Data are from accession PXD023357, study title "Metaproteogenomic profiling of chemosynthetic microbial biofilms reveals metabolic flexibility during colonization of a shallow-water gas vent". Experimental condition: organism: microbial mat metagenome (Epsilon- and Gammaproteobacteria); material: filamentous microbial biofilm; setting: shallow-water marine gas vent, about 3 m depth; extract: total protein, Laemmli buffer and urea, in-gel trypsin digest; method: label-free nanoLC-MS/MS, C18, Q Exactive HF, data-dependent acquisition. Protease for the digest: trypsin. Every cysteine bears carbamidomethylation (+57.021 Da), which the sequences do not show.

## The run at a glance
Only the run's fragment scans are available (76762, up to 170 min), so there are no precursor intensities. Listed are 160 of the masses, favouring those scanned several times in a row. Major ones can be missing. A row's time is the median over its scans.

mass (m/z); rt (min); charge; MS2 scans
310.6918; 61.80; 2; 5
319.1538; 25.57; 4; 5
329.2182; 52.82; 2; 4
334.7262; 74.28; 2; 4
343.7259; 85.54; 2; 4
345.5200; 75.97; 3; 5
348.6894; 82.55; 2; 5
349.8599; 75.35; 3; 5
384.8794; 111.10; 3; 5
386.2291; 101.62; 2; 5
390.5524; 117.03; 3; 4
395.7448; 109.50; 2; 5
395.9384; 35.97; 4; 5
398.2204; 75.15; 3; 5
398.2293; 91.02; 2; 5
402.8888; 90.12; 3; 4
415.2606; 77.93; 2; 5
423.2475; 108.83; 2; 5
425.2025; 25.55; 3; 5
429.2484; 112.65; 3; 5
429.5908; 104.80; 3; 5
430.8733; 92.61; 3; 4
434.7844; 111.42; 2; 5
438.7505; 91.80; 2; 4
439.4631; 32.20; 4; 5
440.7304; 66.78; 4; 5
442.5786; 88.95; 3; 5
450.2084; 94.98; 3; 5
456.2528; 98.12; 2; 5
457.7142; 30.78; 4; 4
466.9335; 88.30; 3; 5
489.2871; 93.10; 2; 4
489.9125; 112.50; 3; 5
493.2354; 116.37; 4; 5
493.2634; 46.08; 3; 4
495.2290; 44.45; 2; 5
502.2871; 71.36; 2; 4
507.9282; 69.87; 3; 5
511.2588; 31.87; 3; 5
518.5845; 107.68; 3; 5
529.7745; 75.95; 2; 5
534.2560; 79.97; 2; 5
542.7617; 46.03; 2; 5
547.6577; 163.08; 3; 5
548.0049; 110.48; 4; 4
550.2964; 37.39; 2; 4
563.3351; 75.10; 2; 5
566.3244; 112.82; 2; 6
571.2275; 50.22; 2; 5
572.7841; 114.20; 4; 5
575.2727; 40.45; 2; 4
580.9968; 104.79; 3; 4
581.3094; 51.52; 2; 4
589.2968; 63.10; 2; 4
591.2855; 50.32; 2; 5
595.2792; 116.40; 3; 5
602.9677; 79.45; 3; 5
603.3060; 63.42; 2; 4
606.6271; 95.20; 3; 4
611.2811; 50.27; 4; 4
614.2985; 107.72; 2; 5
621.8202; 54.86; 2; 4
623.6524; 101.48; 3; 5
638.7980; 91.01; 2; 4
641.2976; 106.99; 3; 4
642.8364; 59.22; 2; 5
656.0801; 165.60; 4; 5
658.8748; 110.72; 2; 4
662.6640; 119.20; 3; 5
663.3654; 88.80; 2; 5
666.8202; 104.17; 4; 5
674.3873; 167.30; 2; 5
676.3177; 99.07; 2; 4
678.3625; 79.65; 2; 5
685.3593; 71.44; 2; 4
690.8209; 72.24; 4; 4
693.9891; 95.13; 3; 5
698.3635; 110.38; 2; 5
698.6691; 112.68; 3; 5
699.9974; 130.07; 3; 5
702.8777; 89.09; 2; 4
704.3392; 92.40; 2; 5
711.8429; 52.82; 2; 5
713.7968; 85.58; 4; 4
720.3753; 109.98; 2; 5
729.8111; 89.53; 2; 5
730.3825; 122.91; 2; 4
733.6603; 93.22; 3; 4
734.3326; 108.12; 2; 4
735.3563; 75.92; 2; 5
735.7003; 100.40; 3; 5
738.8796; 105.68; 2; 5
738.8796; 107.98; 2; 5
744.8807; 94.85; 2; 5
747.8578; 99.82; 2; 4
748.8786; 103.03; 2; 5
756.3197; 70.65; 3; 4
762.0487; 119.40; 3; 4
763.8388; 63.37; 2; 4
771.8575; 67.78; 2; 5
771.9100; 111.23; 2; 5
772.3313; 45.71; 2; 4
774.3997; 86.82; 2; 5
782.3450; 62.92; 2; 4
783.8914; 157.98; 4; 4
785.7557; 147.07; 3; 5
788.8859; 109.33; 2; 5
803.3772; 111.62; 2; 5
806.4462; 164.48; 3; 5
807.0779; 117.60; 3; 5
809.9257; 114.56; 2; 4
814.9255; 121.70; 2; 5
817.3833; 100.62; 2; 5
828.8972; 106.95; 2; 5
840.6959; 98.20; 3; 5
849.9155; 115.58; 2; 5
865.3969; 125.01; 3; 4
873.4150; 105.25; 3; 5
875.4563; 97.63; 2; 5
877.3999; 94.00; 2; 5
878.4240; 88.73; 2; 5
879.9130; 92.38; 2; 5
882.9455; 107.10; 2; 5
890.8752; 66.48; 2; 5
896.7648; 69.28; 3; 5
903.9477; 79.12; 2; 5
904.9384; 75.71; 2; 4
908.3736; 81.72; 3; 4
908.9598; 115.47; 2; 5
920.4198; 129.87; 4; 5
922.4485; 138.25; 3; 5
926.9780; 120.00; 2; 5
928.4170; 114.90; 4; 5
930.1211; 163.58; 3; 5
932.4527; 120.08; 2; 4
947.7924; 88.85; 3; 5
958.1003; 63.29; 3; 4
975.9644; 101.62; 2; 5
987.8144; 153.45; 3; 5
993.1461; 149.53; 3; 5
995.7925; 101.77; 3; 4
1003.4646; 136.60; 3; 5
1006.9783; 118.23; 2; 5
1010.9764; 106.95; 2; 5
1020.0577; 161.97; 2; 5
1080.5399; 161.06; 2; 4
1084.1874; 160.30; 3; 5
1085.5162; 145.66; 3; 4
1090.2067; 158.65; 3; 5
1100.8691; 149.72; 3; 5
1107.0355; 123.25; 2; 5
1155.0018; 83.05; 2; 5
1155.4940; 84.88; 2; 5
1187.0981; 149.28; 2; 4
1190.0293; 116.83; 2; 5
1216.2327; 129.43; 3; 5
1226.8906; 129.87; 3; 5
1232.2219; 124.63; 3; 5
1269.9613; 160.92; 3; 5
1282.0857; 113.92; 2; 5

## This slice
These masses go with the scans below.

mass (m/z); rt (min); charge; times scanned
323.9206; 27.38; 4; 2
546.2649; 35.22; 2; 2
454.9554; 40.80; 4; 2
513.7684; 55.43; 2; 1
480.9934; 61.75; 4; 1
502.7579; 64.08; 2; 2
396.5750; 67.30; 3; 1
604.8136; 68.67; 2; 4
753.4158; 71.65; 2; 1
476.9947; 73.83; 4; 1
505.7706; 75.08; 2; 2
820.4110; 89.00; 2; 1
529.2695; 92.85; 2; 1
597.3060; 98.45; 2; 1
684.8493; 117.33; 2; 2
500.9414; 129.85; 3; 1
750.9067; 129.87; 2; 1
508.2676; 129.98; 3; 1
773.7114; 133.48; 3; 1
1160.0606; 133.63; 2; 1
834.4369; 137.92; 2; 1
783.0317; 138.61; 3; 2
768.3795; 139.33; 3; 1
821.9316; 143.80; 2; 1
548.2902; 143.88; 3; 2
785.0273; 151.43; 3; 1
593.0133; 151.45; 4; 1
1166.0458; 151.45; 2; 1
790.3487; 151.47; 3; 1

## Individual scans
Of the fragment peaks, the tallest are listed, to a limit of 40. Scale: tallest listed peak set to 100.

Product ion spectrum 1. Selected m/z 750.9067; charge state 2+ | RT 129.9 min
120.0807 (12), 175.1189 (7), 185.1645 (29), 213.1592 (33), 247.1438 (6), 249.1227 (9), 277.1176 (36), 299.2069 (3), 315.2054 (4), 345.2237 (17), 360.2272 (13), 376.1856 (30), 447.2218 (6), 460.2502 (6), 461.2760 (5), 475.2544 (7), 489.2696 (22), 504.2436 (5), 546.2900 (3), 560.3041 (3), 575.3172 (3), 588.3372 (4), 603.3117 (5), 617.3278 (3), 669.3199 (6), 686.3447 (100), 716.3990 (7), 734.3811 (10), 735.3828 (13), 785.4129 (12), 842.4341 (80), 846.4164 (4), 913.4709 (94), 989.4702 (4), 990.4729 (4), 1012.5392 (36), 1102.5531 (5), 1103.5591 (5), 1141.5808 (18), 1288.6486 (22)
Best match: IVFEVAGVPEDVAR
P(correct): 0.99
Peak annotations: imm F at 120.0807 | y_1 at 175.1189 | a_2 at 185.1645 | b_2 at 213.1592 | internal VF at 247.1438 | internal FE-CO at 249.1227 | internal FE at 277.1176 | y_3 at 345.2237 | b_3 at 360.2272 | internal VFE at 376.1856 | internal FEVA at 447.2218 | y_4 at 460.2502 | a_4 at 461.2760 | internal VFEV at 475.2544 | b_4 at 489.2696 | b_5 at 588.3372 | y_6-NH3 at 669.3199 | y_6 at 686.3447 | b_7 at 716.3990 | y_7 at 785.4129 | y_8 at 842.4341 | y_9 at 913.4709 | y_10 at 1012.5392 | y_11 at 1141.5808 | y_12 at 1288.6486

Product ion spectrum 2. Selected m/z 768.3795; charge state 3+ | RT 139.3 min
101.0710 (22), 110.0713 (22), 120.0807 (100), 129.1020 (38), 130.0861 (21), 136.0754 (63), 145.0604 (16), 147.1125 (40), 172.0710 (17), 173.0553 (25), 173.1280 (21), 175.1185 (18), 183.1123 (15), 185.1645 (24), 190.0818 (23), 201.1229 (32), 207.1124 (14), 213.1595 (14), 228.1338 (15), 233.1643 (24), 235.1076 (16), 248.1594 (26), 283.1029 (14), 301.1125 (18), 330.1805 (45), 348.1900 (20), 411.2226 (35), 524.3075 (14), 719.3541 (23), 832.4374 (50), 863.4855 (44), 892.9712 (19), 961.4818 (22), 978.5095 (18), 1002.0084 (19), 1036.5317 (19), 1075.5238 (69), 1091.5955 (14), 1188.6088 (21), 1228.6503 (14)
Best match: DGQSMNLDLTHLDPEIIYTK
P(correct): 0.99
Peak annotations: imm Q at 101.0710 | imm H at 110.0713 | y_1-H2O at 129.1020 | y_1-NH3 at 130.0861 | imm Y at 136.0754 | a_2 at 145.0604 | y_1 at 147.1125 | b_2 at 173.0553 | internal NL at 228.1338 | y_2 at 248.1594 | b_3-H2O at 283.1029 | b_3 at 301.1125 | y_3 at 411.2226 | y_4 at 524.3075 | y_7 at 863.4855 | y_15++ at 892.9712 | y_8-NH3 at 961.4818 | y_8 at 978.5095 | y_17++ at 1002.0084 | y_9 at 1091.5955 | y_10 at 1228.6503

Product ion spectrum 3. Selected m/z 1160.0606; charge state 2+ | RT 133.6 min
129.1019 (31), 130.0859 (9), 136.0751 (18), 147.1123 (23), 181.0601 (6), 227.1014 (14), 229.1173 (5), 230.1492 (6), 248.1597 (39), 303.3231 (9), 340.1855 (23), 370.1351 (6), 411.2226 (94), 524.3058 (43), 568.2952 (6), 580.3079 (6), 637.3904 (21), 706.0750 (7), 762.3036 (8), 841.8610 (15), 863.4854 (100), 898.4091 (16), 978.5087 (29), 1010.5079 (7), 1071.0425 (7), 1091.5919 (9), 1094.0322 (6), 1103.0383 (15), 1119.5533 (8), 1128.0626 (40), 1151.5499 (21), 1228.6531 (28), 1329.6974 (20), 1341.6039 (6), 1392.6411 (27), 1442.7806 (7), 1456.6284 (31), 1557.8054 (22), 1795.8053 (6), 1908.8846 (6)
Relative to scan 2, the neutral mass is about 15.99 Da heavier. Shared peaks include scan 2's y_1, y_2, y_3, y_4, y_7, y_8, y_9 and y_10.
Best match: DGQSM(ox)NLDLTHLDPEIIYTK
P(correct): 0.99
Peak annotations: y_1-H2O at 129.1019 | y_1-NH3 at 130.0859 | imm Y at 136.0751 | y_1 at 147.1123 | internal PE at 227.1014 | internal LD at 229.1173 | y_2-H2O at 230.1492 | y_2 at 248.1597 | internal PEI at 340.1855 | b_4-H2O at 370.1351 | y_3 at 411.2226 | y_4 at 524.3058 | y_5 at 637.3904 | b_7 at 762.3036 | b_15++ at 841.8610 | y_7 at 863.4854 | b_16++ at 898.4091 | y_8 at 978.5087 | y_9 at 1091.5919 | y_19-NH3++ at 1094.0322 | precursor-CH4SO++ at 1128.0626 | precursor-NH3++ at 1151.5499 | y_10 at 1228.6531 | y_11 at 1329.6974 | b_12 at 1341.6039 | y_12 at 1442.7806 | b_13 at 1456.6284 | y_13 at 1557.8054 | b_16 at 1795.8053 | b_17 at 1908.8846

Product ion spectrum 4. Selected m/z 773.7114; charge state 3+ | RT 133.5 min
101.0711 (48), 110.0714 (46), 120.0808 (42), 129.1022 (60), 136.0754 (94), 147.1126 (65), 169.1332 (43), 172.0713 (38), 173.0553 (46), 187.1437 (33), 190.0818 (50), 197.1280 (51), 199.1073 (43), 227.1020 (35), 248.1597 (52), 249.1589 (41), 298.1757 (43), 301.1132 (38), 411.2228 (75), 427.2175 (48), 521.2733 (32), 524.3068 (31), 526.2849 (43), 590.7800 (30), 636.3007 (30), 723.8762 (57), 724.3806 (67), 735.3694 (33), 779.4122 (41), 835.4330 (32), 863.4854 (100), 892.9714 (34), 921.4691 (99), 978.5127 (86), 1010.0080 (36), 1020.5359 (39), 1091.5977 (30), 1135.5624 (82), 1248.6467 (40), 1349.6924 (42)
Same neutral mass as scan 3, at another charge and at about the same time. Shared peaks include that scan's y_1, y_2, y_3, y_4, y_7, y_8 and y_9.
Best match: DGQSM(ox)NLDLTHLDPEIIYTK
P(correct): 0.99
Peak annotations: imm Q at 101.0711 | imm H at 110.0714 | y_1-H2O at 129.1022 | imm Y at 136.0754 | y_1 at 147.1126 | b_2 at 173.0553 | y_2 at 248.1597 | b_3 at 301.1132 | y_3 at 411.2228 | y_4 at 524.3068 | y_13++ at 779.4122 | y_7 at 863.4854 | y_15++ at 892.9714 | y_8 at 978.5127 | y_17++ at 1010.0080 | y_9 at 1091.5977
Likely co-fragmented peptide: VPTIDVSVVDLTCK, 2+, precursor 773.42. Ions: b_2 at 197.1280 | b_3 at 298.1757 | y_4 at 521.2733 | b_5 at 526.2849 | y_5 at 636.3007 | y_6 at 735.3694 | y_8 at 921.4691 | y_9 at 1020.5359 | y_10 at 1135.5624 | y_11 at 1248.6467 | y_12 at 1349.6924

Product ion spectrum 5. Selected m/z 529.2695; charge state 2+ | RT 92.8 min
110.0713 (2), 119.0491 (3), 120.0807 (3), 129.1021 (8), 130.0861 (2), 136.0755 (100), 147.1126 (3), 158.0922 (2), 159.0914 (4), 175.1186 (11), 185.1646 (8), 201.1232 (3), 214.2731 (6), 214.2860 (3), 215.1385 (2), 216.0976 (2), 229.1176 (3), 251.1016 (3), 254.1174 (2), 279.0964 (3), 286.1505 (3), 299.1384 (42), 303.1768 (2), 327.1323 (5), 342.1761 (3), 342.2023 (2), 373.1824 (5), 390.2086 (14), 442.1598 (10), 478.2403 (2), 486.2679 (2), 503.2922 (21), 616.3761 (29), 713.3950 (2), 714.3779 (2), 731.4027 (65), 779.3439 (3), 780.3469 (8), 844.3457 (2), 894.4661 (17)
Best match: YYDLLSQR
P(correct): 0.99
Peak annotations: imm Y at 136.0755 | y_1-NH3 at 158.0922 | y_1 at 175.1186 | internal LS at 201.1232 | internal SQ at 216.0976 | internal DL at 229.1176 | internal YD-CO at 251.1016 | internal YD at 279.0964 | y_2-NH3 at 286.1505 | a_2 at 299.1384 | y_2 at 303.1768 | b_2 at 327.1323 | internal DLL at 342.2023 | y_3-NH3 at 373.1824 | y_3 at 390.2086 | b_3 at 442.1598 | y_4-NH3 at 486.2679 | y_4 at 503.2922 | y_5 at 616.3761 | y_6-H2O at 713.3950 | y_6-NH3 at 714.3779 | y_6 at 731.4027 | y_7 at 894.4661

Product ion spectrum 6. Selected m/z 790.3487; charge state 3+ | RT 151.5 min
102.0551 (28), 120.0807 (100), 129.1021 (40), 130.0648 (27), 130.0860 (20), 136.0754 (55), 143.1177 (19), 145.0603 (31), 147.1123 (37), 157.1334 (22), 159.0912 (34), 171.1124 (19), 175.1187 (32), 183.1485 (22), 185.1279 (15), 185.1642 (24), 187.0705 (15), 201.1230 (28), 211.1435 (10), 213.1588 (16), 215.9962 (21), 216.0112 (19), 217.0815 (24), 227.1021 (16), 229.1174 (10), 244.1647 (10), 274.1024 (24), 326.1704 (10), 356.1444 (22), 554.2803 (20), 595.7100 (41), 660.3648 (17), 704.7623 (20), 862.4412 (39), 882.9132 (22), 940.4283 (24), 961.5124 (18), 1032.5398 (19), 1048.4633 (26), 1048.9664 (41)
Best match: SGESEDTFIADFAVAMNTGQIK and a calcium ion in place of two protons (+37.947 Da), position not fixed by the fragments
P(correct): 0.40
Peak annotations: imm E at 102.0551 | imm F at 120.0807 | y_1-H2O at 129.1021 | y_1-NH3 at 130.0860 | b_2 at 145.0603 | y_1 at 147.1123 | b_3 at 274.1024 | y_6 at 660.3648 | y_8 at 862.4412 | y_16++ at 882.9132 | y_17++ at 940.4283 | y_9 at 961.5124 | y_10 at 1032.5398 | y_19++ at 1048.4633 | y_19++ iso1 at 1048.9664

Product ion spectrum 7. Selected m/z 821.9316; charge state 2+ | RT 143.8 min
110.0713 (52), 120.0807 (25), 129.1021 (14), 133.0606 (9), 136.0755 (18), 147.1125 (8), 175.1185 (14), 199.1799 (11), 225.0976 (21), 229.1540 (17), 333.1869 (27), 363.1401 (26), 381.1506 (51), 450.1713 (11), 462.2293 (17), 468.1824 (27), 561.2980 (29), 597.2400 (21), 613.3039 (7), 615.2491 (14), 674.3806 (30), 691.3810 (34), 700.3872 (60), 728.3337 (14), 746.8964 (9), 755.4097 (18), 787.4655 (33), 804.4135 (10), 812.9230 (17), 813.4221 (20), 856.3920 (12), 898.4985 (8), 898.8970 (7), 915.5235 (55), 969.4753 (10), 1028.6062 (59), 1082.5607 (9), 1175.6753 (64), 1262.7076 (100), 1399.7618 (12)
Best match: DQHSFLQLIVEGTR
P(correct): 0.99
Peak annotations: imm H at 110.0713 | imm F at 120.0807 | y_1 at 175.1185 | internal HS at 225.0976 | y_3 at 333.1869 | b_3-H2O at 363.1401 | b_3 at 381.1506 | b_4-H2O at 450.1713 | y_4 at 462.2293 | b_4 at 468.1824 | y_5 at 561.2980 | b_5-H2O at 597.2400 | b_5 at 615.2491 | y_6 at 674.3806 | y_12-H2O++ at 691.3810 | y_12++ at 700.3872 | b_6 at 728.3337 | y_13-H2O++ at 755.4097 | y_7 at 787.4655 | precursor-H2O++ at 812.9230 | precursor-NH3++ at 813.4221 | b_7 at 856.3920 | y_8-NH3 at 898.4985 | y_8 at 915.5235 | b_8 at 969.4753 | y_9 at 1028.6062 | b_9 at 1082.5607 | y_10 at 1175.6753 | y_11 at 1262.7076 | y_12 at 1399.7618

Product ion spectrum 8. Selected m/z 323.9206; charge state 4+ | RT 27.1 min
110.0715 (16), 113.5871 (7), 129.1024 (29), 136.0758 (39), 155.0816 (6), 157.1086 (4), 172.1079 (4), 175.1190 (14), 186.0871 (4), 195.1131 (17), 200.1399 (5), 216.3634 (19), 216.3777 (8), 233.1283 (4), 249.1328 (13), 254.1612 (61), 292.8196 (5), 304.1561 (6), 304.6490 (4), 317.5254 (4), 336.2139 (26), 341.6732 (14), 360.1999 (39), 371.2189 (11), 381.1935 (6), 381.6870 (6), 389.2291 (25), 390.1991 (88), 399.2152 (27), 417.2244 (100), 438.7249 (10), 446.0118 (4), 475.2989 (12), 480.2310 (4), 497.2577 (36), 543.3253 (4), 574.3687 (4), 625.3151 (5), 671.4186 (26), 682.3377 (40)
Best match: RPYPPGQHGQR
P(correct): 0.99
Peak annotations: imm H at 110.0715 | imm Y at 136.0758 | internal PG at 155.0816 | y_1-H2O at 157.1086 | y_1 at 175.1190 | internal GQ at 186.0871 | internal PP at 195.1131 | y_4++ at 249.1328 | b_2 at 254.1612 | y_8+++ at 292.8196 | y_5-NH3++ at 304.6490 | y_6++ at 341.6732 | y_3 at 360.1999 | y_7-NH3++ at 381.6870 | a_3 at 389.2291 | y_7++ at 390.1991 | b_3-H2O at 399.2152 | b_3 at 417.2244 | y_8++ at 438.7249 | y_4-NH3 at 480.2310 | y_4 at 497.2577 | y_5 at 625.3151 | y_6 at 682.3377

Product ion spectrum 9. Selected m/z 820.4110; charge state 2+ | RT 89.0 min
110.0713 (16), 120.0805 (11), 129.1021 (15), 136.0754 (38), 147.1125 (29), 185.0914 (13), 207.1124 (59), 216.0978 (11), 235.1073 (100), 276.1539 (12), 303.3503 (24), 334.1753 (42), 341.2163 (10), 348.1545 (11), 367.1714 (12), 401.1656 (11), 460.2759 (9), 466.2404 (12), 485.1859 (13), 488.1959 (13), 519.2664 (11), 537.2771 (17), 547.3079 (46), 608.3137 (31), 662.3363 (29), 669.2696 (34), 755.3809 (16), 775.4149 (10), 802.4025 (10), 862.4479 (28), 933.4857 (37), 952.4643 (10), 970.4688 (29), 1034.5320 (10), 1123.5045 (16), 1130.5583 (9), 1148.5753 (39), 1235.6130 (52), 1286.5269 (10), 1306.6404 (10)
Best match: SFVASGGTASLDSAIEK
P(correct): 0.99
Peak annotations: imm F at 120.0805 | y_1-H2O at 129.1021 | y_1 at 147.1125 | a_2 at 207.1124 | internal ASG at 216.0978 | b_2 at 235.1073 | y_2 at 276.1539 | b_3 at 334.1753 | y_4 at 460.2759 | y_11-H2O++ at 537.2771 | y_5 at 547.3079 | y_6 at 662.3363 | y_7 at 775.4149 | y_8 at 862.4479 | y_9 at 933.4857 | y_10 at 1034.5320 | y_12-H2O at 1130.5583 | y_12 at 1148.5753 | y_13 at 1235.6130 | y_14 at 1306.6404

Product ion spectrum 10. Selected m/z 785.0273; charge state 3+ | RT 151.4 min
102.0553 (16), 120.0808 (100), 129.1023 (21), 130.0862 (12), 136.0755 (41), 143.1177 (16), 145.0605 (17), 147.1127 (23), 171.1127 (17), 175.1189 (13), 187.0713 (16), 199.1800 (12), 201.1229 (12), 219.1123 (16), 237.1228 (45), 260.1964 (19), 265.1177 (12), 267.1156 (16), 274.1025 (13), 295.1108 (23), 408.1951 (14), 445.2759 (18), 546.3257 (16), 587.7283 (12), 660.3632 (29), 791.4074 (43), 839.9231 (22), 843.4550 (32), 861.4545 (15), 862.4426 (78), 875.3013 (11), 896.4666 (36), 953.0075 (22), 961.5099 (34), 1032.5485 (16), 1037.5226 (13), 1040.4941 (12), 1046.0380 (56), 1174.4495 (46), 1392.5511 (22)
Best match: SGESEDTFIADFAVAMNTGQIK and a sodium ion in place of a proton (+21.982 Da), position not fixed by the fragments
P(correct): 0.90
Peak annotations: imm E at 102.0553 | imm F at 120.0808 | y_1-H2O at 129.1023 | y_1-NH3 at 130.0862 | internal AV-CO at 143.1177 | b_2 at 145.0605 | y_1 at 147.1127 | internal AV at 171.1127 | internal GE at 187.0713 | internal FA at 219.1123 | y_2 at 260.1964 | b_3 at 274.1025 | y_4 at 445.2759 | y_5 at 546.3257 | y_6 at 660.3632 | y_7 at 791.4074 | y_8 at 862.4426 | b_8 at 875.3013 | y_9 at 961.5099 | y_10 at 1032.5485 | y_19++ at 1040.4941 | b_11 at 1174.4495 | b_13 at 1392.5511

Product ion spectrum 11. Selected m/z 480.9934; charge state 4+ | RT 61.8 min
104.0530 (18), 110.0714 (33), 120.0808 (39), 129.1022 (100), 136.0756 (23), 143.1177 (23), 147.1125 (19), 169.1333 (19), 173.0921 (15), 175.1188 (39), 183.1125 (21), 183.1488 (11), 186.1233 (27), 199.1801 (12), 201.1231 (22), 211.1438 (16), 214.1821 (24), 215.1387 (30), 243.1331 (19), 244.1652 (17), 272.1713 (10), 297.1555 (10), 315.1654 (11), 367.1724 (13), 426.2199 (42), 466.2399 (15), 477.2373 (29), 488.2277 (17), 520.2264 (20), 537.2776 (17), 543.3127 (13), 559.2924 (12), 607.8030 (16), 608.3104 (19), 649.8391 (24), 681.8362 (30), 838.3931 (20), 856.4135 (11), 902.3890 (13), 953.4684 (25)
Best match: GKELMPLLHGGSQM(ox)GGHR
P(correct): 0.90
Peak annotations: imm M at 104.0530 | imm H at 110.0714 | y_1 at 175.1188 | b_2 at 186.1233 | b_3-H2O at 297.1555 | b_3 at 315.1654 | y_4 at 426.2199 | y_10-CH4SO++ at 488.2277 | y_10++ at 520.2264 | b_5 at 559.2924 | y_13-CH4SO++ at 649.8391 | y_13++ at 681.8362 | y_9-CH4SO at 838.3931 | y_9 at 902.3890

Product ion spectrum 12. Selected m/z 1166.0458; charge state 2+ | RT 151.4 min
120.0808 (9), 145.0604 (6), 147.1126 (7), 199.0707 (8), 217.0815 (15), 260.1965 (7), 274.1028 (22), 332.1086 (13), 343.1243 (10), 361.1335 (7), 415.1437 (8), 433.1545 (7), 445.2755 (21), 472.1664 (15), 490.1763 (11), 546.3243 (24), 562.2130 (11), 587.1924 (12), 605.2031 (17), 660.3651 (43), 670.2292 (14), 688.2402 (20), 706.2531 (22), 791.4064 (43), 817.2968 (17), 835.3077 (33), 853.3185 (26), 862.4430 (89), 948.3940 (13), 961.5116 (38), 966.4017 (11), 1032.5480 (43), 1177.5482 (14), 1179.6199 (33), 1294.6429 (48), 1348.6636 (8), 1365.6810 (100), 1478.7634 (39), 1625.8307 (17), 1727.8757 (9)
Relative to scan 10, this peptide measures about 21.98 Da lighter. The peaks in common include that scan's y_2, y_4, y_5, y_6, y_7, y_8, y_9 and y_10. Shifted by that mass: that scan's b_8 to 853.3185.
Best match: SGESEDTFIADFAVAMNTGQIK
P(correct): 0.99
Peak annotations: imm F at 120.0808 | b_2 at 145.0604 | y_1 at 147.1126 | internal ES-H2O at 199.0707 | internal ES at 217.0815 | y_2 at 260.1965 | b_3 at 274.1028 | internal SED at 332.1086 | b_4-H2O at 343.1243 | b_4 at 361.1335 | internal SEDT at 433.1545 | y_4 at 445.2755 | b_5-H2O at 472.1664 | b_5 at 490.1763 | y_5 at 546.3243 | b_6-H2O at 587.1924 | b_6 at 605.2031 | y_6 at 660.3651 | b_7-H2O at 688.2402 | b_7 at 706.2531 | y_7 at 791.4064 | b_8-H2O at 835.3077 | b_8 at 853.3185 | y_8 at 862.4430 | b_9-H2O at 948.3940 | y_9 at 961.5116 | b_9 at 966.4017 | y_10 at 1032.5480 | y_11 at 1179.6199 | y_12 at 1294.6429 | y_13-NH3 at 1348.6636 | y_13 at 1365.6810 | y_14 at 1478.7634 | y_15 at 1625.8307

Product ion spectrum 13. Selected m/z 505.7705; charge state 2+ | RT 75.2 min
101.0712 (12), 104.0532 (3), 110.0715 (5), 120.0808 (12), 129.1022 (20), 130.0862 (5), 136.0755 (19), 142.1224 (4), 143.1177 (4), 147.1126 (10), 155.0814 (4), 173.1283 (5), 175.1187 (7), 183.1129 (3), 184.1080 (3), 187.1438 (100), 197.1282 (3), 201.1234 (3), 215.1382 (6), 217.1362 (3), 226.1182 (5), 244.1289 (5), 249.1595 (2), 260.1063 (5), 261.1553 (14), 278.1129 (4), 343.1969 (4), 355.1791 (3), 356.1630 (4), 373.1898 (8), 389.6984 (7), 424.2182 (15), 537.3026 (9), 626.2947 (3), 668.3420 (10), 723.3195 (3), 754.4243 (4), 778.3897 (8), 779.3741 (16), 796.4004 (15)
Best match: TIQMLYNK
P(correct): 0.50
Close rivals: TLQMLYNK (0.50)
I/L variants: identical fragment masses.
Peak annotations for the first candidate: imm Q at 101.0712 | imm M at 104.0532 | y_1-H2O at 129.1022 | y_1-NH3 at 130.0862 | imm Y at 136.0755 | y_1 at 147.1126 | a_2 at 187.1438 | b_2-H2O at 197.1282 | b_2 at 215.1382 | y_2-NH3 at 244.1289 | internal QM at 260.1063 | y_2 at 261.1553 | internal YN at 278.1129 | b_3 at 343.1969 | internal IQM at 373.1898 | y_3 at 424.2182 | y_4 at 537.3026 | y_5 at 668.3420 | y_6-NH3 at 779.3741 | y_6 at 796.4004

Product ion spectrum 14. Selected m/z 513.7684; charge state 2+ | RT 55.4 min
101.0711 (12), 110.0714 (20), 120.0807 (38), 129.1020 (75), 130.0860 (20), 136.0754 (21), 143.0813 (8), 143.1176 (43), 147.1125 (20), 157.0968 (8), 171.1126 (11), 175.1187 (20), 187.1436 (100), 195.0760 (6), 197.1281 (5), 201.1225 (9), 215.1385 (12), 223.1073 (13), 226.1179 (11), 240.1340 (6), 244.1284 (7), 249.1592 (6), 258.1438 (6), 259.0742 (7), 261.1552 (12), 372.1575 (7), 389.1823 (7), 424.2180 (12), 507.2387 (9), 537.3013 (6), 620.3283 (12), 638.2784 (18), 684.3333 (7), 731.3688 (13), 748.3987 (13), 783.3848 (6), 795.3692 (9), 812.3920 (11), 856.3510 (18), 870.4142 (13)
Best match: TIQM(ox)LYNK
P(correct): 0.50
Close rivals: TLQM(ox)LYNK (0.50)
I/L variants: identical fragment masses.
Peak annotations for the first candidate: imm Q at 101.0711 | y_1-H2O at 129.1020 | y_1-NH3 at 130.0860 | imm Y at 136.0754 | y_1 at 147.1125 | a_2 at 187.1436 | b_2-H2O at 197.1281 | b_2 at 215.1385 | y_2-NH3 at 244.1284 | y_2 at 261.1552 | internal IQM(ox) at 389.1823 | y_3 at 424.2180 | y_4 at 537.3013 | y_5 at 684.3333 | y_6-CH4SO at 748.3987 | y_6-NH3 at 795.3692 | y_6 at 812.3920

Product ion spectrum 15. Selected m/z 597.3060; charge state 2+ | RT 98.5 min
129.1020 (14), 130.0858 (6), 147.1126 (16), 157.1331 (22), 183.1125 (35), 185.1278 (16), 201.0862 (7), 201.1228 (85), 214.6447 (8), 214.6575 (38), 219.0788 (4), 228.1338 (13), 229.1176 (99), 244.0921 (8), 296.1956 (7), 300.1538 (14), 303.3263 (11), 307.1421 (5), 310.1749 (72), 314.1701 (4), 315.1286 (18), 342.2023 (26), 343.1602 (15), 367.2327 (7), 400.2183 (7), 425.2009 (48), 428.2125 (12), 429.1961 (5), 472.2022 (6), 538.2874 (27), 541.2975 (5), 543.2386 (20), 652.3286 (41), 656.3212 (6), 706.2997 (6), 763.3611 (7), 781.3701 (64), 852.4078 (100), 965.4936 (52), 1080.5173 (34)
Best match: LDLAENIDYK
P(correct): 0.99
Peak annotations: y_1-H2O at 129.1020 | y_1-NH3 at 130.0858 | y_1 at 147.1126 | internal LA-CO at 157.1331 | internal LA at 185.1278 | internal AE at 201.0862 | a_2 at 201.1228 | internal NI at 228.1338 | b_2 at 229.1176 | internal EN at 244.0921 | internal DLA at 300.1538 | y_2 at 310.1749 | internal LAE at 314.1701 | internal AEN at 315.1286 | b_3 at 342.2023 | internal NID at 343.1602 | y_3 at 425.2009 | internal LAEN at 428.2125 | internal DLAE at 429.1961 | internal ENID at 472.2022 | y_4 at 538.2874 | y_5 at 652.3286 | b_6 at 656.3212 | y_6-H2O at 763.3611 | y_6 at 781.3701 | y_7 at 852.4078 | y_8 at 965.4936 | y_9 at 1080.5173

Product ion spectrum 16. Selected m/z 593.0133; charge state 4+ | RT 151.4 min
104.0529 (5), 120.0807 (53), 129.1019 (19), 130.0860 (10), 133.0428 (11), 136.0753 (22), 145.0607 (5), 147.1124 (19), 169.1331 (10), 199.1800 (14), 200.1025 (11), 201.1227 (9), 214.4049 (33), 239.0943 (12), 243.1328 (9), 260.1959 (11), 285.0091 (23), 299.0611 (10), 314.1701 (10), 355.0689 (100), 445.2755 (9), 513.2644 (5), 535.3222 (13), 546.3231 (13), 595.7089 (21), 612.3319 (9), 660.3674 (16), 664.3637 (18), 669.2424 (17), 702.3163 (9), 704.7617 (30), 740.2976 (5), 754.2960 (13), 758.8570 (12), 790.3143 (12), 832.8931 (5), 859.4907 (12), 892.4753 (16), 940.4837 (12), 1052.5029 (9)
Best match: SGESEDTFIADFAVAMNTGQIK and a calcium ion in place of two protons (+37.947 Da), position not fixed by the fragments
P(correct): 0.40
Peak annotations: imm M at 104.0529 | imm F at 120.0807 | y_1-H2O at 129.1019 | y_1-NH3 at 130.0860 | b_2 at 145.0607 | y_1 at 147.1124 | y_2 at 260.1959 | y_4 at 445.2755 | y_5 at 546.3231 | y_6 at 660.3674 | y_13++ at 702.3163 | y_14++ at 758.8570

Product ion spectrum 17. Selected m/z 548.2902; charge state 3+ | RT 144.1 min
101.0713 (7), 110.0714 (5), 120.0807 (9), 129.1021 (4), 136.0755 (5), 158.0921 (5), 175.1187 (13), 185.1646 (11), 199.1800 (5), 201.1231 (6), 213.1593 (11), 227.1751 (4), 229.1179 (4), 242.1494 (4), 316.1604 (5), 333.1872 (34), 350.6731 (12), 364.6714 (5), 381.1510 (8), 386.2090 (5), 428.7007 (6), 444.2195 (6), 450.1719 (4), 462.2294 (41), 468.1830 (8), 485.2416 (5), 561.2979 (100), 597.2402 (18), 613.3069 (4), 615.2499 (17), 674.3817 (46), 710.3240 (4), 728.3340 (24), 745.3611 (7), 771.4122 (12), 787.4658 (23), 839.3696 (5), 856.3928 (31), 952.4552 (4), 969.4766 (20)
The same neutral mass as scan 7, at another charge and at about the same time. The peaks in common include that scan's b_7, b_8, y_1, y_3, y_4, y_5, y_6 and y_7.
Best match: DQHSFLQLIVEGTR
P(correct): 0.99
Peak annotations: imm Q at 101.0713 | imm H at 110.0714 | imm F at 120.0807 | y_1-NH3 at 158.0921 | y_1 at 175.1187 | internal IV-CO at 185.1646 | internal LI-CO at 199.1800 | internal VE-CO at 201.1231 | internal IV at 213.1593 | internal LI at 227.1751 | internal VE at 229.1179 | internal LQ at 242.1494 | y_3-NH3 at 316.1604 | y_3 at 333.1872 | b_6++ at 364.6714 | b_3 at 381.1510 | b_7++ at 428.7007 | y_4-H2O at 444.2195 | b_4-H2O at 450.1719 | y_4 at 462.2294 | b_4 at 468.1830 | b_8++ at 485.2416 | y_5 at 561.2979 | b_5-H2O at 597.2402 | b_5 at 615.2499 | y_6 at 674.3817 | b_6-H2O at 710.3240 | b_6 at 728.3340 | y_7 at 787.4658 | b_7-NH3 at 839.3696 | b_7 at 856.3928 | b_8-NH3 at 952.4552 | b_8 at 969.4766

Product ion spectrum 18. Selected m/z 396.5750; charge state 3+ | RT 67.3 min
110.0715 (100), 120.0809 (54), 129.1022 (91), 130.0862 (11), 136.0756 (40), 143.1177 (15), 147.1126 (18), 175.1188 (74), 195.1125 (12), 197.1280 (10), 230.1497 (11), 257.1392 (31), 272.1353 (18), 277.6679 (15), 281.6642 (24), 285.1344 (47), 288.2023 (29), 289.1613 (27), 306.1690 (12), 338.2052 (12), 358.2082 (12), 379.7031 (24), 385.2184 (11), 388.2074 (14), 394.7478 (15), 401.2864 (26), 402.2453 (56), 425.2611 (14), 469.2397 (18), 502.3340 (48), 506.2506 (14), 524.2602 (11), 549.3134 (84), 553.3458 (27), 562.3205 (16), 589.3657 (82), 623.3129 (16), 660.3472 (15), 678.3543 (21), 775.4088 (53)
Best match: KN(deam)GVLLHIHR
P(correct): 0.75
Close rivals: KNGVLLHIHR isolated at M+1 (0.15)
Either deamidation, or the instrument picked a heavier isotope.
Peak annotations for the first candidate: imm H at 110.0715 | y_1 at 175.1188 | y_4++ at 281.6642 | y_5++ at 338.2052 | internal HIH at 388.2074 | y_6++ at 394.7478 | y_3 at 425.2611 | y_4 at 562.3205

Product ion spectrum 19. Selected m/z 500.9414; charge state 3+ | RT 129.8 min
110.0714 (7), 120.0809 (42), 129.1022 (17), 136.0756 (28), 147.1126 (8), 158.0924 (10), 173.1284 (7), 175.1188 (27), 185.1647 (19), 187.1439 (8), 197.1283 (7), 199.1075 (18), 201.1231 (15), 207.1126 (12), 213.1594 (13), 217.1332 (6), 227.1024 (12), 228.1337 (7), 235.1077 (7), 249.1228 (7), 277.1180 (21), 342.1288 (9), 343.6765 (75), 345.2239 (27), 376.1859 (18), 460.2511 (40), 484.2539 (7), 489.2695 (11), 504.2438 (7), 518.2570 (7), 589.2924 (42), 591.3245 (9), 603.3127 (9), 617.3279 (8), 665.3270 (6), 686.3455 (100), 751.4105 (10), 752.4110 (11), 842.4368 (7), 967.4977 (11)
The same neutral mass as scan 1, in a different charge state and at about the same time. Shared peaks include scan 1's b_2, b_4, y_1, y_3, y_4, y_6 and y_8.
Best match: IVFEVAGVPEDVAR
P(correct): 0.99
Peak annotations: imm F at 120.0809 | y_1-NH3 at 158.0924 | y_1 at 175.1188 | a_2 at 185.1647 | internal VP at 197.1283 | internal PE-CO at 199.1075 | b_2 at 213.1594 | internal PE at 227.1024 | internal VAG at 228.1337 | internal FE-CO at 249.1228 | internal FE at 277.1180 | internal PED at 342.1288 | y_6++ at 343.6765 | y_3 at 345.2239 | internal VFE at 376.1859 | y_4 at 460.2511 | b_4 at 489.2695 | y_5 at 589.2924 | y_6 at 686.3455 | y_8 at 842.4368

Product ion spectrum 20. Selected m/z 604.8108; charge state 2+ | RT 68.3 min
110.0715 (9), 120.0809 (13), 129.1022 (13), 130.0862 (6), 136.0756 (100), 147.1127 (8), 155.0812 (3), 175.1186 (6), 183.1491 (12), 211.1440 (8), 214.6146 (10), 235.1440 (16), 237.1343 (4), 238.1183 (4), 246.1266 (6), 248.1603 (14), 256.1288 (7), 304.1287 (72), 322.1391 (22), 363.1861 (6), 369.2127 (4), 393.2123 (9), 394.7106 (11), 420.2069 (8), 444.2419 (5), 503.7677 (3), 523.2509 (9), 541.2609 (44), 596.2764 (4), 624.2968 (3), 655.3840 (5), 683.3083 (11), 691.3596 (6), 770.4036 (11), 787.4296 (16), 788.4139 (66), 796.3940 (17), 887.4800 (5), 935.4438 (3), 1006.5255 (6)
Best match: ASYVPGTLGN(deam)TK
P(correct): 0.99
Peak annotations: y_1-H2O at 129.1022 | y_1-NH3 at 130.0862 | imm Y at 136.0756 | y_1 at 147.1127 | internal PG at 155.0812 | internal PGT-H2O at 238.1183 | y_2 at 248.1603 | internal PGT at 256.1288 | b_3-H2O at 304.1287 | b_3 at 322.1391 | y_3 at 363.1861 | internal PGTL at 369.2127 | y_8++ at 394.7106 | y_4 at 420.2069 | y_9++ at 444.2419 | internal PGTLGN(deam) at 541.2609 | y_7 at 691.3596 | y_8-H2O at 770.4036 | y_8 at 788.4139 | y_9 at 887.4800

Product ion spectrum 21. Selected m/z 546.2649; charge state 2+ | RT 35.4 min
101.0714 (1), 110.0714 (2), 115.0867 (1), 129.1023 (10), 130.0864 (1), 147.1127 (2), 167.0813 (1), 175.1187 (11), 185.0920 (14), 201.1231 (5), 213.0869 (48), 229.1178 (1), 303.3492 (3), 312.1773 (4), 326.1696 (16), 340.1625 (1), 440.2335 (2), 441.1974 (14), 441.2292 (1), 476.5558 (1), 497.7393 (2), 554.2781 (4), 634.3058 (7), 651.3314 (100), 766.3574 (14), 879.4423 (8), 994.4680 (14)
Best match: PDIDPNQHR
P(correct): 0.99
Peak annotations: imm Q at 101.0714 | imm H at 110.0714 | y_1 at 175.1187 | a_2 at 185.0920 | internal DI-CO at 201.1231 | b_2 at 213.0869 | internal DI at 229.1178 | y_2 at 312.1773 | b_3 at 326.1696 | internal PNQ at 340.1625 | y_3 at 440.2335 | b_4 at 441.1974 | y_8++ at 497.7393 | y_4 at 554.2781 | y_5-NH3 at 634.3058 | y_5 at 651.3314 | y_6 at 766.3574 | y_7 at 879.4423 | y_8 at 994.4680

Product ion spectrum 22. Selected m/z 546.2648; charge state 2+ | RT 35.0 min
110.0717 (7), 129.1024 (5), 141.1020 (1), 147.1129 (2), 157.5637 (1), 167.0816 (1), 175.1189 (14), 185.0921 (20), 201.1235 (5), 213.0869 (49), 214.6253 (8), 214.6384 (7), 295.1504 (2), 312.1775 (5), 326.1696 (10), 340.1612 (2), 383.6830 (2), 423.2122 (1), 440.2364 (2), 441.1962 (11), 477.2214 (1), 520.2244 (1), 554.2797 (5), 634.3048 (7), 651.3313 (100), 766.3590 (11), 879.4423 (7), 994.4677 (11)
Same precursor as scan 21 and at about the same time. The peaks in common include that scan's y_1, y_2, y_3, y_4, y_5, y_6, y_7 and y_8.
Best match: PDIDPNQHR
P(correct): 0.99
Peak annotations: imm H at 110.0717 | y_1 at 175.1189 | a_2 at 185.0921 | b_2 at 213.0869 | y_2-NH3 at 295.1504 | y_2 at 312.1775 | b_3 at 326.1696 | internal PNQ at 340.1612 | y_6++ at 383.6830 | y_3-NH3 at 423.2122 | y_3 at 440.2364 | b_4 at 441.1962 | internal PNQH at 477.2214 | y_4 at 554.2797 | y_5-NH3 at 634.3048 | y_5 at 651.3313 | y_6 at 766.3590 | y_7 at 879.4423 | y_8 at 994.4677

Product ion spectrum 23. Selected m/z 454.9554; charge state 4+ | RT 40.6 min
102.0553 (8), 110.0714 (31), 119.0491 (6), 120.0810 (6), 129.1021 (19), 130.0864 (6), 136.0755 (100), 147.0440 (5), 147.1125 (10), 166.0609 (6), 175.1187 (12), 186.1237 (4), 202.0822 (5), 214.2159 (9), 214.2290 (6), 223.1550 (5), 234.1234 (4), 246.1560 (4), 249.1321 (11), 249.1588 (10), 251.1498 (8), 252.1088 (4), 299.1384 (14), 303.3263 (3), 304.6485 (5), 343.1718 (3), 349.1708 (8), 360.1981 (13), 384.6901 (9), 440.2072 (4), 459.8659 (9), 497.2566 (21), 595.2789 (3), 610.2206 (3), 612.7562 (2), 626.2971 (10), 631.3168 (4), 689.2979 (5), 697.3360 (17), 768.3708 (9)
Best match: unassigned

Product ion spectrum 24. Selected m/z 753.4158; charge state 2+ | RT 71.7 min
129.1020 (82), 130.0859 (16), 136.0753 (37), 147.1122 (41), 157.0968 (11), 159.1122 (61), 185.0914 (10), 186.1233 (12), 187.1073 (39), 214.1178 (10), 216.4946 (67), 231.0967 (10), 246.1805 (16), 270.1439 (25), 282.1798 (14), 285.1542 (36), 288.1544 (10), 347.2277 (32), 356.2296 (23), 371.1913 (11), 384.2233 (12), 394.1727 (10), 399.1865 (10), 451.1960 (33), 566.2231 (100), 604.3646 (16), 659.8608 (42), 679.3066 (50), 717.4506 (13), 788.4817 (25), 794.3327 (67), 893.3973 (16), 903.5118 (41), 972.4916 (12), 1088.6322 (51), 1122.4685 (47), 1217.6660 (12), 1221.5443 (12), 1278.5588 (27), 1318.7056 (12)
Best match: SVTEGKDALASVTVK isolated at M+1
P(correct): 0.99
Peak annotations: y_1-H2O at 129.1020 | y_1-NH3 at 130.0859 | y_1 at 147.1122 | a_2 at 159.1122 | internal GK at 186.1233 | b_2 at 187.1073 | internal TE at 231.0967 | y_2 at 246.1805 | b_3-H2O at 270.1439 | b_3 at 288.1544 | y_3 at 347.2277 | internal DALA at 371.1913 | b_4-H2O at 399.1865 | y_6 at 604.3646 | y_13++ at 659.8608 | y_7 at 717.4506 | y_8 at 788.4817 | y_9 at 903.5118 | b_10 at 972.4916 | y_11 at 1088.6322 | y_12 at 1217.6660 | y_13 at 1318.7056

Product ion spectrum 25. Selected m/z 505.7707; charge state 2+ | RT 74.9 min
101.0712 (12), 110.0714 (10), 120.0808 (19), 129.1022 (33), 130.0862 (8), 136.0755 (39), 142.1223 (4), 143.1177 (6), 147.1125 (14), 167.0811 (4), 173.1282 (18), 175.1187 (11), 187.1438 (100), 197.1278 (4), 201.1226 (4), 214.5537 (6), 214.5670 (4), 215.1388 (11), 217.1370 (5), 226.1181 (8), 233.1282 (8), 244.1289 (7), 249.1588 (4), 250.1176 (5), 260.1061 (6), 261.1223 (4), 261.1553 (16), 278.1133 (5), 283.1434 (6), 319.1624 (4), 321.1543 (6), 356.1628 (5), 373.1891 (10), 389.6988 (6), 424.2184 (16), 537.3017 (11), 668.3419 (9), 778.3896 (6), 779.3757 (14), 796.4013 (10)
Best match: TIQMLYNK
P(correct): 0.50
Close rivals: TLQMLYNK (0.50)
I/L variants: identical fragment masses.
Peak annotations for the first candidate: imm Q at 101.0712 | y_1-H2O at 129.1022 | y_1-NH3 at 130.0862 | imm Y at 136.0755 | y_1 at 147.1125 | a_2 at 187.1438 | b_2-H2O at 197.1278 | b_2 at 215.1388 | y_2-NH3 at 244.1289 | internal YN-CO at 250.1176 | internal QM at 260.1061 | y_2 at 261.1553 | internal YN at 278.1133 | internal IQM at 373.1891 | y_3 at 424.2184 | y_4 at 537.3017 | y_5 at 668.3419 | y_6-NH3 at 779.3757 | y_6 at 796.4013

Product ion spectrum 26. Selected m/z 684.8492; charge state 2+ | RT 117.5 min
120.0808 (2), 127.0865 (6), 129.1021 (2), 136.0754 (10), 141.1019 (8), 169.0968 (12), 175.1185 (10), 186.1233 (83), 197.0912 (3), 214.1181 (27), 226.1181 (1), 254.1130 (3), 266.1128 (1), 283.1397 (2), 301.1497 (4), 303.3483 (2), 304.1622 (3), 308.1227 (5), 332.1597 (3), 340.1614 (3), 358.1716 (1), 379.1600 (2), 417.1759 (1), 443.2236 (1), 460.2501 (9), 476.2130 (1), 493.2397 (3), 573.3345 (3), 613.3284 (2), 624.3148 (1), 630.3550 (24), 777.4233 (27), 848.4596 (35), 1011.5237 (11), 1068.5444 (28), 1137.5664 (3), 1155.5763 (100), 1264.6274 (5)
Best match: NVSGYAFGLGVER
P(correct): 0.99
Peak annotations: imm F at 120.0808 | imm Y at 136.0754 | y_1 at 175.1185 | a_2 at 186.1233 | b_2-NH3 at 197.0912 | b_2 at 214.1181 | b_3-H2O at 283.1397 | b_3 at 301.1497 | y_2 at 304.1622 | internal SGY at 308.1227 | b_4-H2O at 340.1614 | b_4 at 358.1716 | internal SGYA at 379.1600 | y_4-NH3 at 443.2236 | y_4 at 460.2501 | y_5 at 573.3345 | y_6-NH3 at 613.3284 | y_6 at 630.3550 | y_7 at 777.4233 | y_8 at 848.4596 | y_9 at 1011.5237 | y_10 at 1068.5444 | y_11-H2O at 1137.5664 | y_11 at 1155.5763

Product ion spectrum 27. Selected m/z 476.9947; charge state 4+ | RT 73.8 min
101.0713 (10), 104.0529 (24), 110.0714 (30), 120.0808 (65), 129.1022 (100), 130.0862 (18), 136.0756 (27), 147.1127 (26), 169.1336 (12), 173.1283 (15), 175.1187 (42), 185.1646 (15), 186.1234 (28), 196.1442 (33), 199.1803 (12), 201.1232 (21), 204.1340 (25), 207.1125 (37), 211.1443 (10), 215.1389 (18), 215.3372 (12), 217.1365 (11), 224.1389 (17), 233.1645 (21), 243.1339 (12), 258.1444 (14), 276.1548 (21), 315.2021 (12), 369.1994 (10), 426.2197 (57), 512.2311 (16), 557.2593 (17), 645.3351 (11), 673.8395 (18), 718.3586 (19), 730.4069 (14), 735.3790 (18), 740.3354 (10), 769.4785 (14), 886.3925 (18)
Against scan 11, the neutral mass is about 15.99 Da lighter. Shared peaks include that scan's b_2, y_1 and y_4. Moved by the same mass, divided by the ion's charge: that scan's y_9 to 886.3925, y_10++ to 512.2311, y_13++ to 673.8395.
Best match: GKELMPLLHGGSQMGGHR
P(correct): 0.90
Peak annotations: imm Q at 101.0713 | imm M at 104.0529 | imm H at 110.0714 | y_1 at 175.1187 | b_2 at 186.1234 | y_3 at 369.1994 | y_4 at 426.2197 | y_10++ at 512.2311 | y_5 at 557.2593 | y_13++ at 673.8395 | y_9 at 886.3925

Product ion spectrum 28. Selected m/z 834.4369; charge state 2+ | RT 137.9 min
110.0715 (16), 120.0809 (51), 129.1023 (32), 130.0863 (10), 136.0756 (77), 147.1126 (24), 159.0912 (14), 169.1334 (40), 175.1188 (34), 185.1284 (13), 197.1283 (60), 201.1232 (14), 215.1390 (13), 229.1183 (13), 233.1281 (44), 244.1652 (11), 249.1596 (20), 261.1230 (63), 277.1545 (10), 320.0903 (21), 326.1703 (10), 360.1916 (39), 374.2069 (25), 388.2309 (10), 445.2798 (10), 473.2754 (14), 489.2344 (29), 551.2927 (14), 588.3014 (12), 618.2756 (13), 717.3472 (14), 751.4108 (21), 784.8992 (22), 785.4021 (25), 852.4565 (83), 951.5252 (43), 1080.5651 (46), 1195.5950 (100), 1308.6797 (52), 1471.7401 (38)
Best match: VPYLEDVTSLYNVR
P(correct): 0.85
Close rivals: VPYLDEVTSLYNVR (0.15)
These differ by one swap of neighbours.
Peak annotations for the first candidate: imm Y at 136.0756 | a_2 at 169.1334 | y_1 at 175.1188 | b_2 at 197.1283 | internal VT at 201.1232 | internal PY-CO at 233.1281 | internal YL-CO at 249.1596 | internal PY at 261.1230 | internal YL at 277.1545 | b_3 at 360.1916 | internal PYL at 374.2069 | y_3 at 388.2309 | a_4 at 445.2798 | b_4 at 473.2754 | y_4 at 551.2927 | internal PYLED at 618.2756 | b_6 at 717.3472 | y_6 at 751.4108 | y_13++ at 784.8992 | y_13++ iso1 at 785.4021 | y_7 at 852.4565 | y_8 at 951.5252 | y_10 at 1195.5950 | y_11 at 1308.6797 | y_12 at 1471.7401

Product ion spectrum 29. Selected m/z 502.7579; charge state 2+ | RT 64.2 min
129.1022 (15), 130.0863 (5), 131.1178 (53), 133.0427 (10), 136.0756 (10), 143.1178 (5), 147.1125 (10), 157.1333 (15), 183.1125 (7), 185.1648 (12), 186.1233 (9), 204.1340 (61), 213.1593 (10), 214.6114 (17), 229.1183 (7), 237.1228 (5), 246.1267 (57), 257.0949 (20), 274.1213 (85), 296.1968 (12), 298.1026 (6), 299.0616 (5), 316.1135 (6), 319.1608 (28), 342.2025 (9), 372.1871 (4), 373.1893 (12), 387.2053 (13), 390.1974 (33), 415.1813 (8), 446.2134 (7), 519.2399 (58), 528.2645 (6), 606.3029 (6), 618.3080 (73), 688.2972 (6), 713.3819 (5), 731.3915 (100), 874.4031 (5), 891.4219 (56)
Best match: ICLVEADGK
P(correct): 0.80
Close rivals: LCLVEADGK (0.20)
I/L variants: identical fragment masses.
Peak annotations for the first candidate: y_1-H2O at 129.1022 | y_1-NH3 at 130.0863 | imm C(cam) at 133.0427 | y_1 at 147.1125 | internal LV-CO at 185.1648 | y_2-H2O at 186.1233 | y_2 at 204.1340 | internal LV at 213.1593 | internal VE at 229.1183 | a_2 at 246.1267 | b_2 at 274.1213 | internal EAD-H2O at 298.1026 | internal EAD at 316.1135 | y_3 at 319.1608 | internal LVE at 342.2025 | y_4-H2O at 372.1871 | internal CLV at 373.1893 | b_3 at 387.2053 | y_4 at 390.1974 | internal VEAD at 415.1813 | y_8++ at 446.2134 | y_5 at 519.2399 | y_6 at 618.3080 | y_7-H2O at 713.3819 | y_7 at 731.3915 | y_8-NH3 at 874.4031 | y_8 at 891.4219

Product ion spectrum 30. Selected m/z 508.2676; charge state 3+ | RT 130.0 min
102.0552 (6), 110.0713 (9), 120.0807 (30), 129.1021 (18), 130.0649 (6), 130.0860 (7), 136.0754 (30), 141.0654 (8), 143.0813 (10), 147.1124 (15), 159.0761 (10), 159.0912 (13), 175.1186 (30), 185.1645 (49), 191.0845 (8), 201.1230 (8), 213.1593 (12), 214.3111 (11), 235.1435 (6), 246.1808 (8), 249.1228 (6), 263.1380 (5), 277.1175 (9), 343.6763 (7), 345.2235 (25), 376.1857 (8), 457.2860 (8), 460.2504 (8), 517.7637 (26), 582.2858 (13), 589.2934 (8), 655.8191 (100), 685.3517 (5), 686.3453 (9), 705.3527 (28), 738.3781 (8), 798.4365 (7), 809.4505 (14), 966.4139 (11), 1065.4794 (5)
Against scan 19, the neutral mass is about 21.98 Da heavier. Shared peaks include scan 19's b_2, y_1, y_3, y_4, y_5, y_6 and y_6++.
Best match: IVFEVAGVPEDVAR with a sodium ion in place of a proton (+21.982 Da) (unlocalised)
P(correct): 0.90
Peak annotations: imm E at 102.0552 | imm F at 120.0807 | y_1 at 175.1186 | a_2 at 185.1645 | b_2 at 213.1593 | y_6++ at 343.6763 | y_3 at 345.2235 | y_4 at 460.2504 | y_11++ at 582.2858 | y_5 at 589.2934 | y_12++ at 655.8191 | y_6 at 686.3453 | y_13++ at 705.3527 | b_7 at 738.3781

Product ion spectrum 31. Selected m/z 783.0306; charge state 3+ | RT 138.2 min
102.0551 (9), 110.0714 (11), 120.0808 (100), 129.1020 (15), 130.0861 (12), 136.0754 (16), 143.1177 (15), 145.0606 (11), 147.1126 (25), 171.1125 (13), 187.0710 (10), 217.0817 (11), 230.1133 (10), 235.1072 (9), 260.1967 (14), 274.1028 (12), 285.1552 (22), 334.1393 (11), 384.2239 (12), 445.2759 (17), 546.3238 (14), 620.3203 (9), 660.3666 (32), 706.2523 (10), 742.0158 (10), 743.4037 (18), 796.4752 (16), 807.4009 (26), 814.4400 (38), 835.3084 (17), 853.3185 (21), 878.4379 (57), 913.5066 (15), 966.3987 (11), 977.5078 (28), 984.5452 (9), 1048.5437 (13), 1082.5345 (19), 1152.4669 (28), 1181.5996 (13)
Compared with scan 12, the neutral mass is about 15.99 Da heavier. Recurring here: that scan's b_7, b_8, b_9, y_1, y_2, y_4, y_5 and y_6. Shifted by that mass: that scan's y_7 to 807.4009, y_8 to 878.4379, y_9 to 977.5078, y_10 to 1048.5437.
Best match: SGESEDTFIADFAVAM(ox)NTGQIK
P(correct): 0.99
Peak annotations: imm E at 102.0551 | imm F at 120.0808 | y_1-H2O at 129.1020 | y_1-NH3 at 130.0861 | internal AV-CO at 143.1177 | b_2 at 145.0606 | y_1 at 147.1126 | internal AV at 171.1125 | internal GE at 187.0710 | internal ES at 217.0817 | y_2 at 260.1967 | b_3 at 274.1028 | internal ADF at 334.1393 | y_4 at 445.2759 | y_5 at 546.3238 | y_6 at 660.3666 | b_7 at 706.2523 | y_7-CH4SO at 743.4037 | y_7 at 807.4009 | y_8-CH4SO at 814.4400 | b_8-H2O at 835.3084 | b_8 at 853.3185 | y_8 at 878.4379 | y_9-CH4SO at 913.5066 | b_9 at 966.3987 | y_9 at 977.5078 | y_10-CH4SO at 984.5452 | y_10 at 1048.5437 | b_11 at 1152.4669

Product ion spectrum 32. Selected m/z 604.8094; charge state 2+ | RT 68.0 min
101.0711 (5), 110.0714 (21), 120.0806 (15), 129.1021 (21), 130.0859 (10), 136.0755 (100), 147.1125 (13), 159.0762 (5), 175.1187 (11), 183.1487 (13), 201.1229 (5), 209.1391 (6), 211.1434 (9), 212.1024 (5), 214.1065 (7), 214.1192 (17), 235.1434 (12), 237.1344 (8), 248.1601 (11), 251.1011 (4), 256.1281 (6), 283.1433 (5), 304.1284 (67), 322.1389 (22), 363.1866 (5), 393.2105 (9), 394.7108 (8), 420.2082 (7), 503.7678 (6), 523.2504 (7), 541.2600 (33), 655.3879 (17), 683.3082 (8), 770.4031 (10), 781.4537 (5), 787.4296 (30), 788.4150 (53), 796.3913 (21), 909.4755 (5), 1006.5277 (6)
The same precursor as scan 20 and at about the same time. Shared peaks include that scan's b_3, y_1, y_2, y_3, y_4, y_8 and y_8++.
Best match: ASYVPGTLGN(deam)TK
P(correct): 0.99
Peak annotations: y_1-H2O at 129.1021 | y_1-NH3 at 130.0859 | imm Y at 136.0755 | y_1 at 147.1125 | b_2 at 159.0762 | y_2 at 248.1601 | internal SY at 251.1011 | internal PGT at 256.1281 | b_3-H2O at 304.1284 | b_3 at 322.1389 | y_3 at 363.1866 | y_8++ at 394.7108 | y_4 at 420.2082 | internal PGTLGN(deam) at 541.2600 | y_8-H2O at 770.4031 | y_8 at 788.4150

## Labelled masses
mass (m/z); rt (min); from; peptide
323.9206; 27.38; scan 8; RPYPPGQHGQR
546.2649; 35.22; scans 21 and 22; PDIDPNQHR
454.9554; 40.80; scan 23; not assigned
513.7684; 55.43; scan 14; TIQM(ox)LYNK (I or L uncertain)
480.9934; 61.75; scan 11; GKELMPLLHGGSQM(ox)GGHR
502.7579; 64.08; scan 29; ICLVEADGK (I or L uncertain)
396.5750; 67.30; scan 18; KN(deam)GVLLHIHR (uncertain)
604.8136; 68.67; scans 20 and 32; ASYVPGTLGN(deam)TK
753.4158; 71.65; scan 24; SVTEGKDALASVTVK isolated at M+1
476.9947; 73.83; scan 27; GKELMPLLHGGSQMGGHR
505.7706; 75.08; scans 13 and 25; TIQMLYNK (I or L uncertain)
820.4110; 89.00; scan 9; SFVASGGTASLDSAIEK
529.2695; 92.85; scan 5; YYDLLSQR
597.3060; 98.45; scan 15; LDLAENIDYK
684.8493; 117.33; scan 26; NVSGYAFGLGVER
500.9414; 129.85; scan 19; IVFEVAGVPEDVAR
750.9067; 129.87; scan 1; IVFEVAGVPEDVAR
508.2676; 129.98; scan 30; IVFEVAGVPEDVAR and a sodium ion in place of a proton (+21.982 Da), position not fixed by the fragments
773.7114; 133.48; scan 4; DGQSM(ox)NLDLTHLDPEIIYTK
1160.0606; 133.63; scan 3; DGQSM(ox)NLDLTHLDPEIIYTK
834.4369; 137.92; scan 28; VPYLEDVTSLYNVR
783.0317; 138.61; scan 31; SGESEDTFIADFAVAM(ox)NTGQIK
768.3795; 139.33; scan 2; DGQSMNLDLTHLDPEIIYTK
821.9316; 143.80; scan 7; DQHSFLQLIVEGTR
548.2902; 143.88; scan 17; DQHSFLQLIVEGTR
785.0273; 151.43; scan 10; SGESEDTFIADFAVAMNTGQIK with a sodium ion in place of a proton (+21.982 Da) (unlocalised)
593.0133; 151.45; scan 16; SGESEDTFIADFAVAMNTGQIK and a calcium ion in place of two protons (+37.947 Da), position not fixed by the fragments (only a guess)
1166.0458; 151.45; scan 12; SGESEDTFIADFAVAMNTGQIK
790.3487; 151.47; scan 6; SGESEDTFIADFAVAMNTGQIK plus a calcium ion in place of two protons (+37.947 Da), site not determined (only a guess)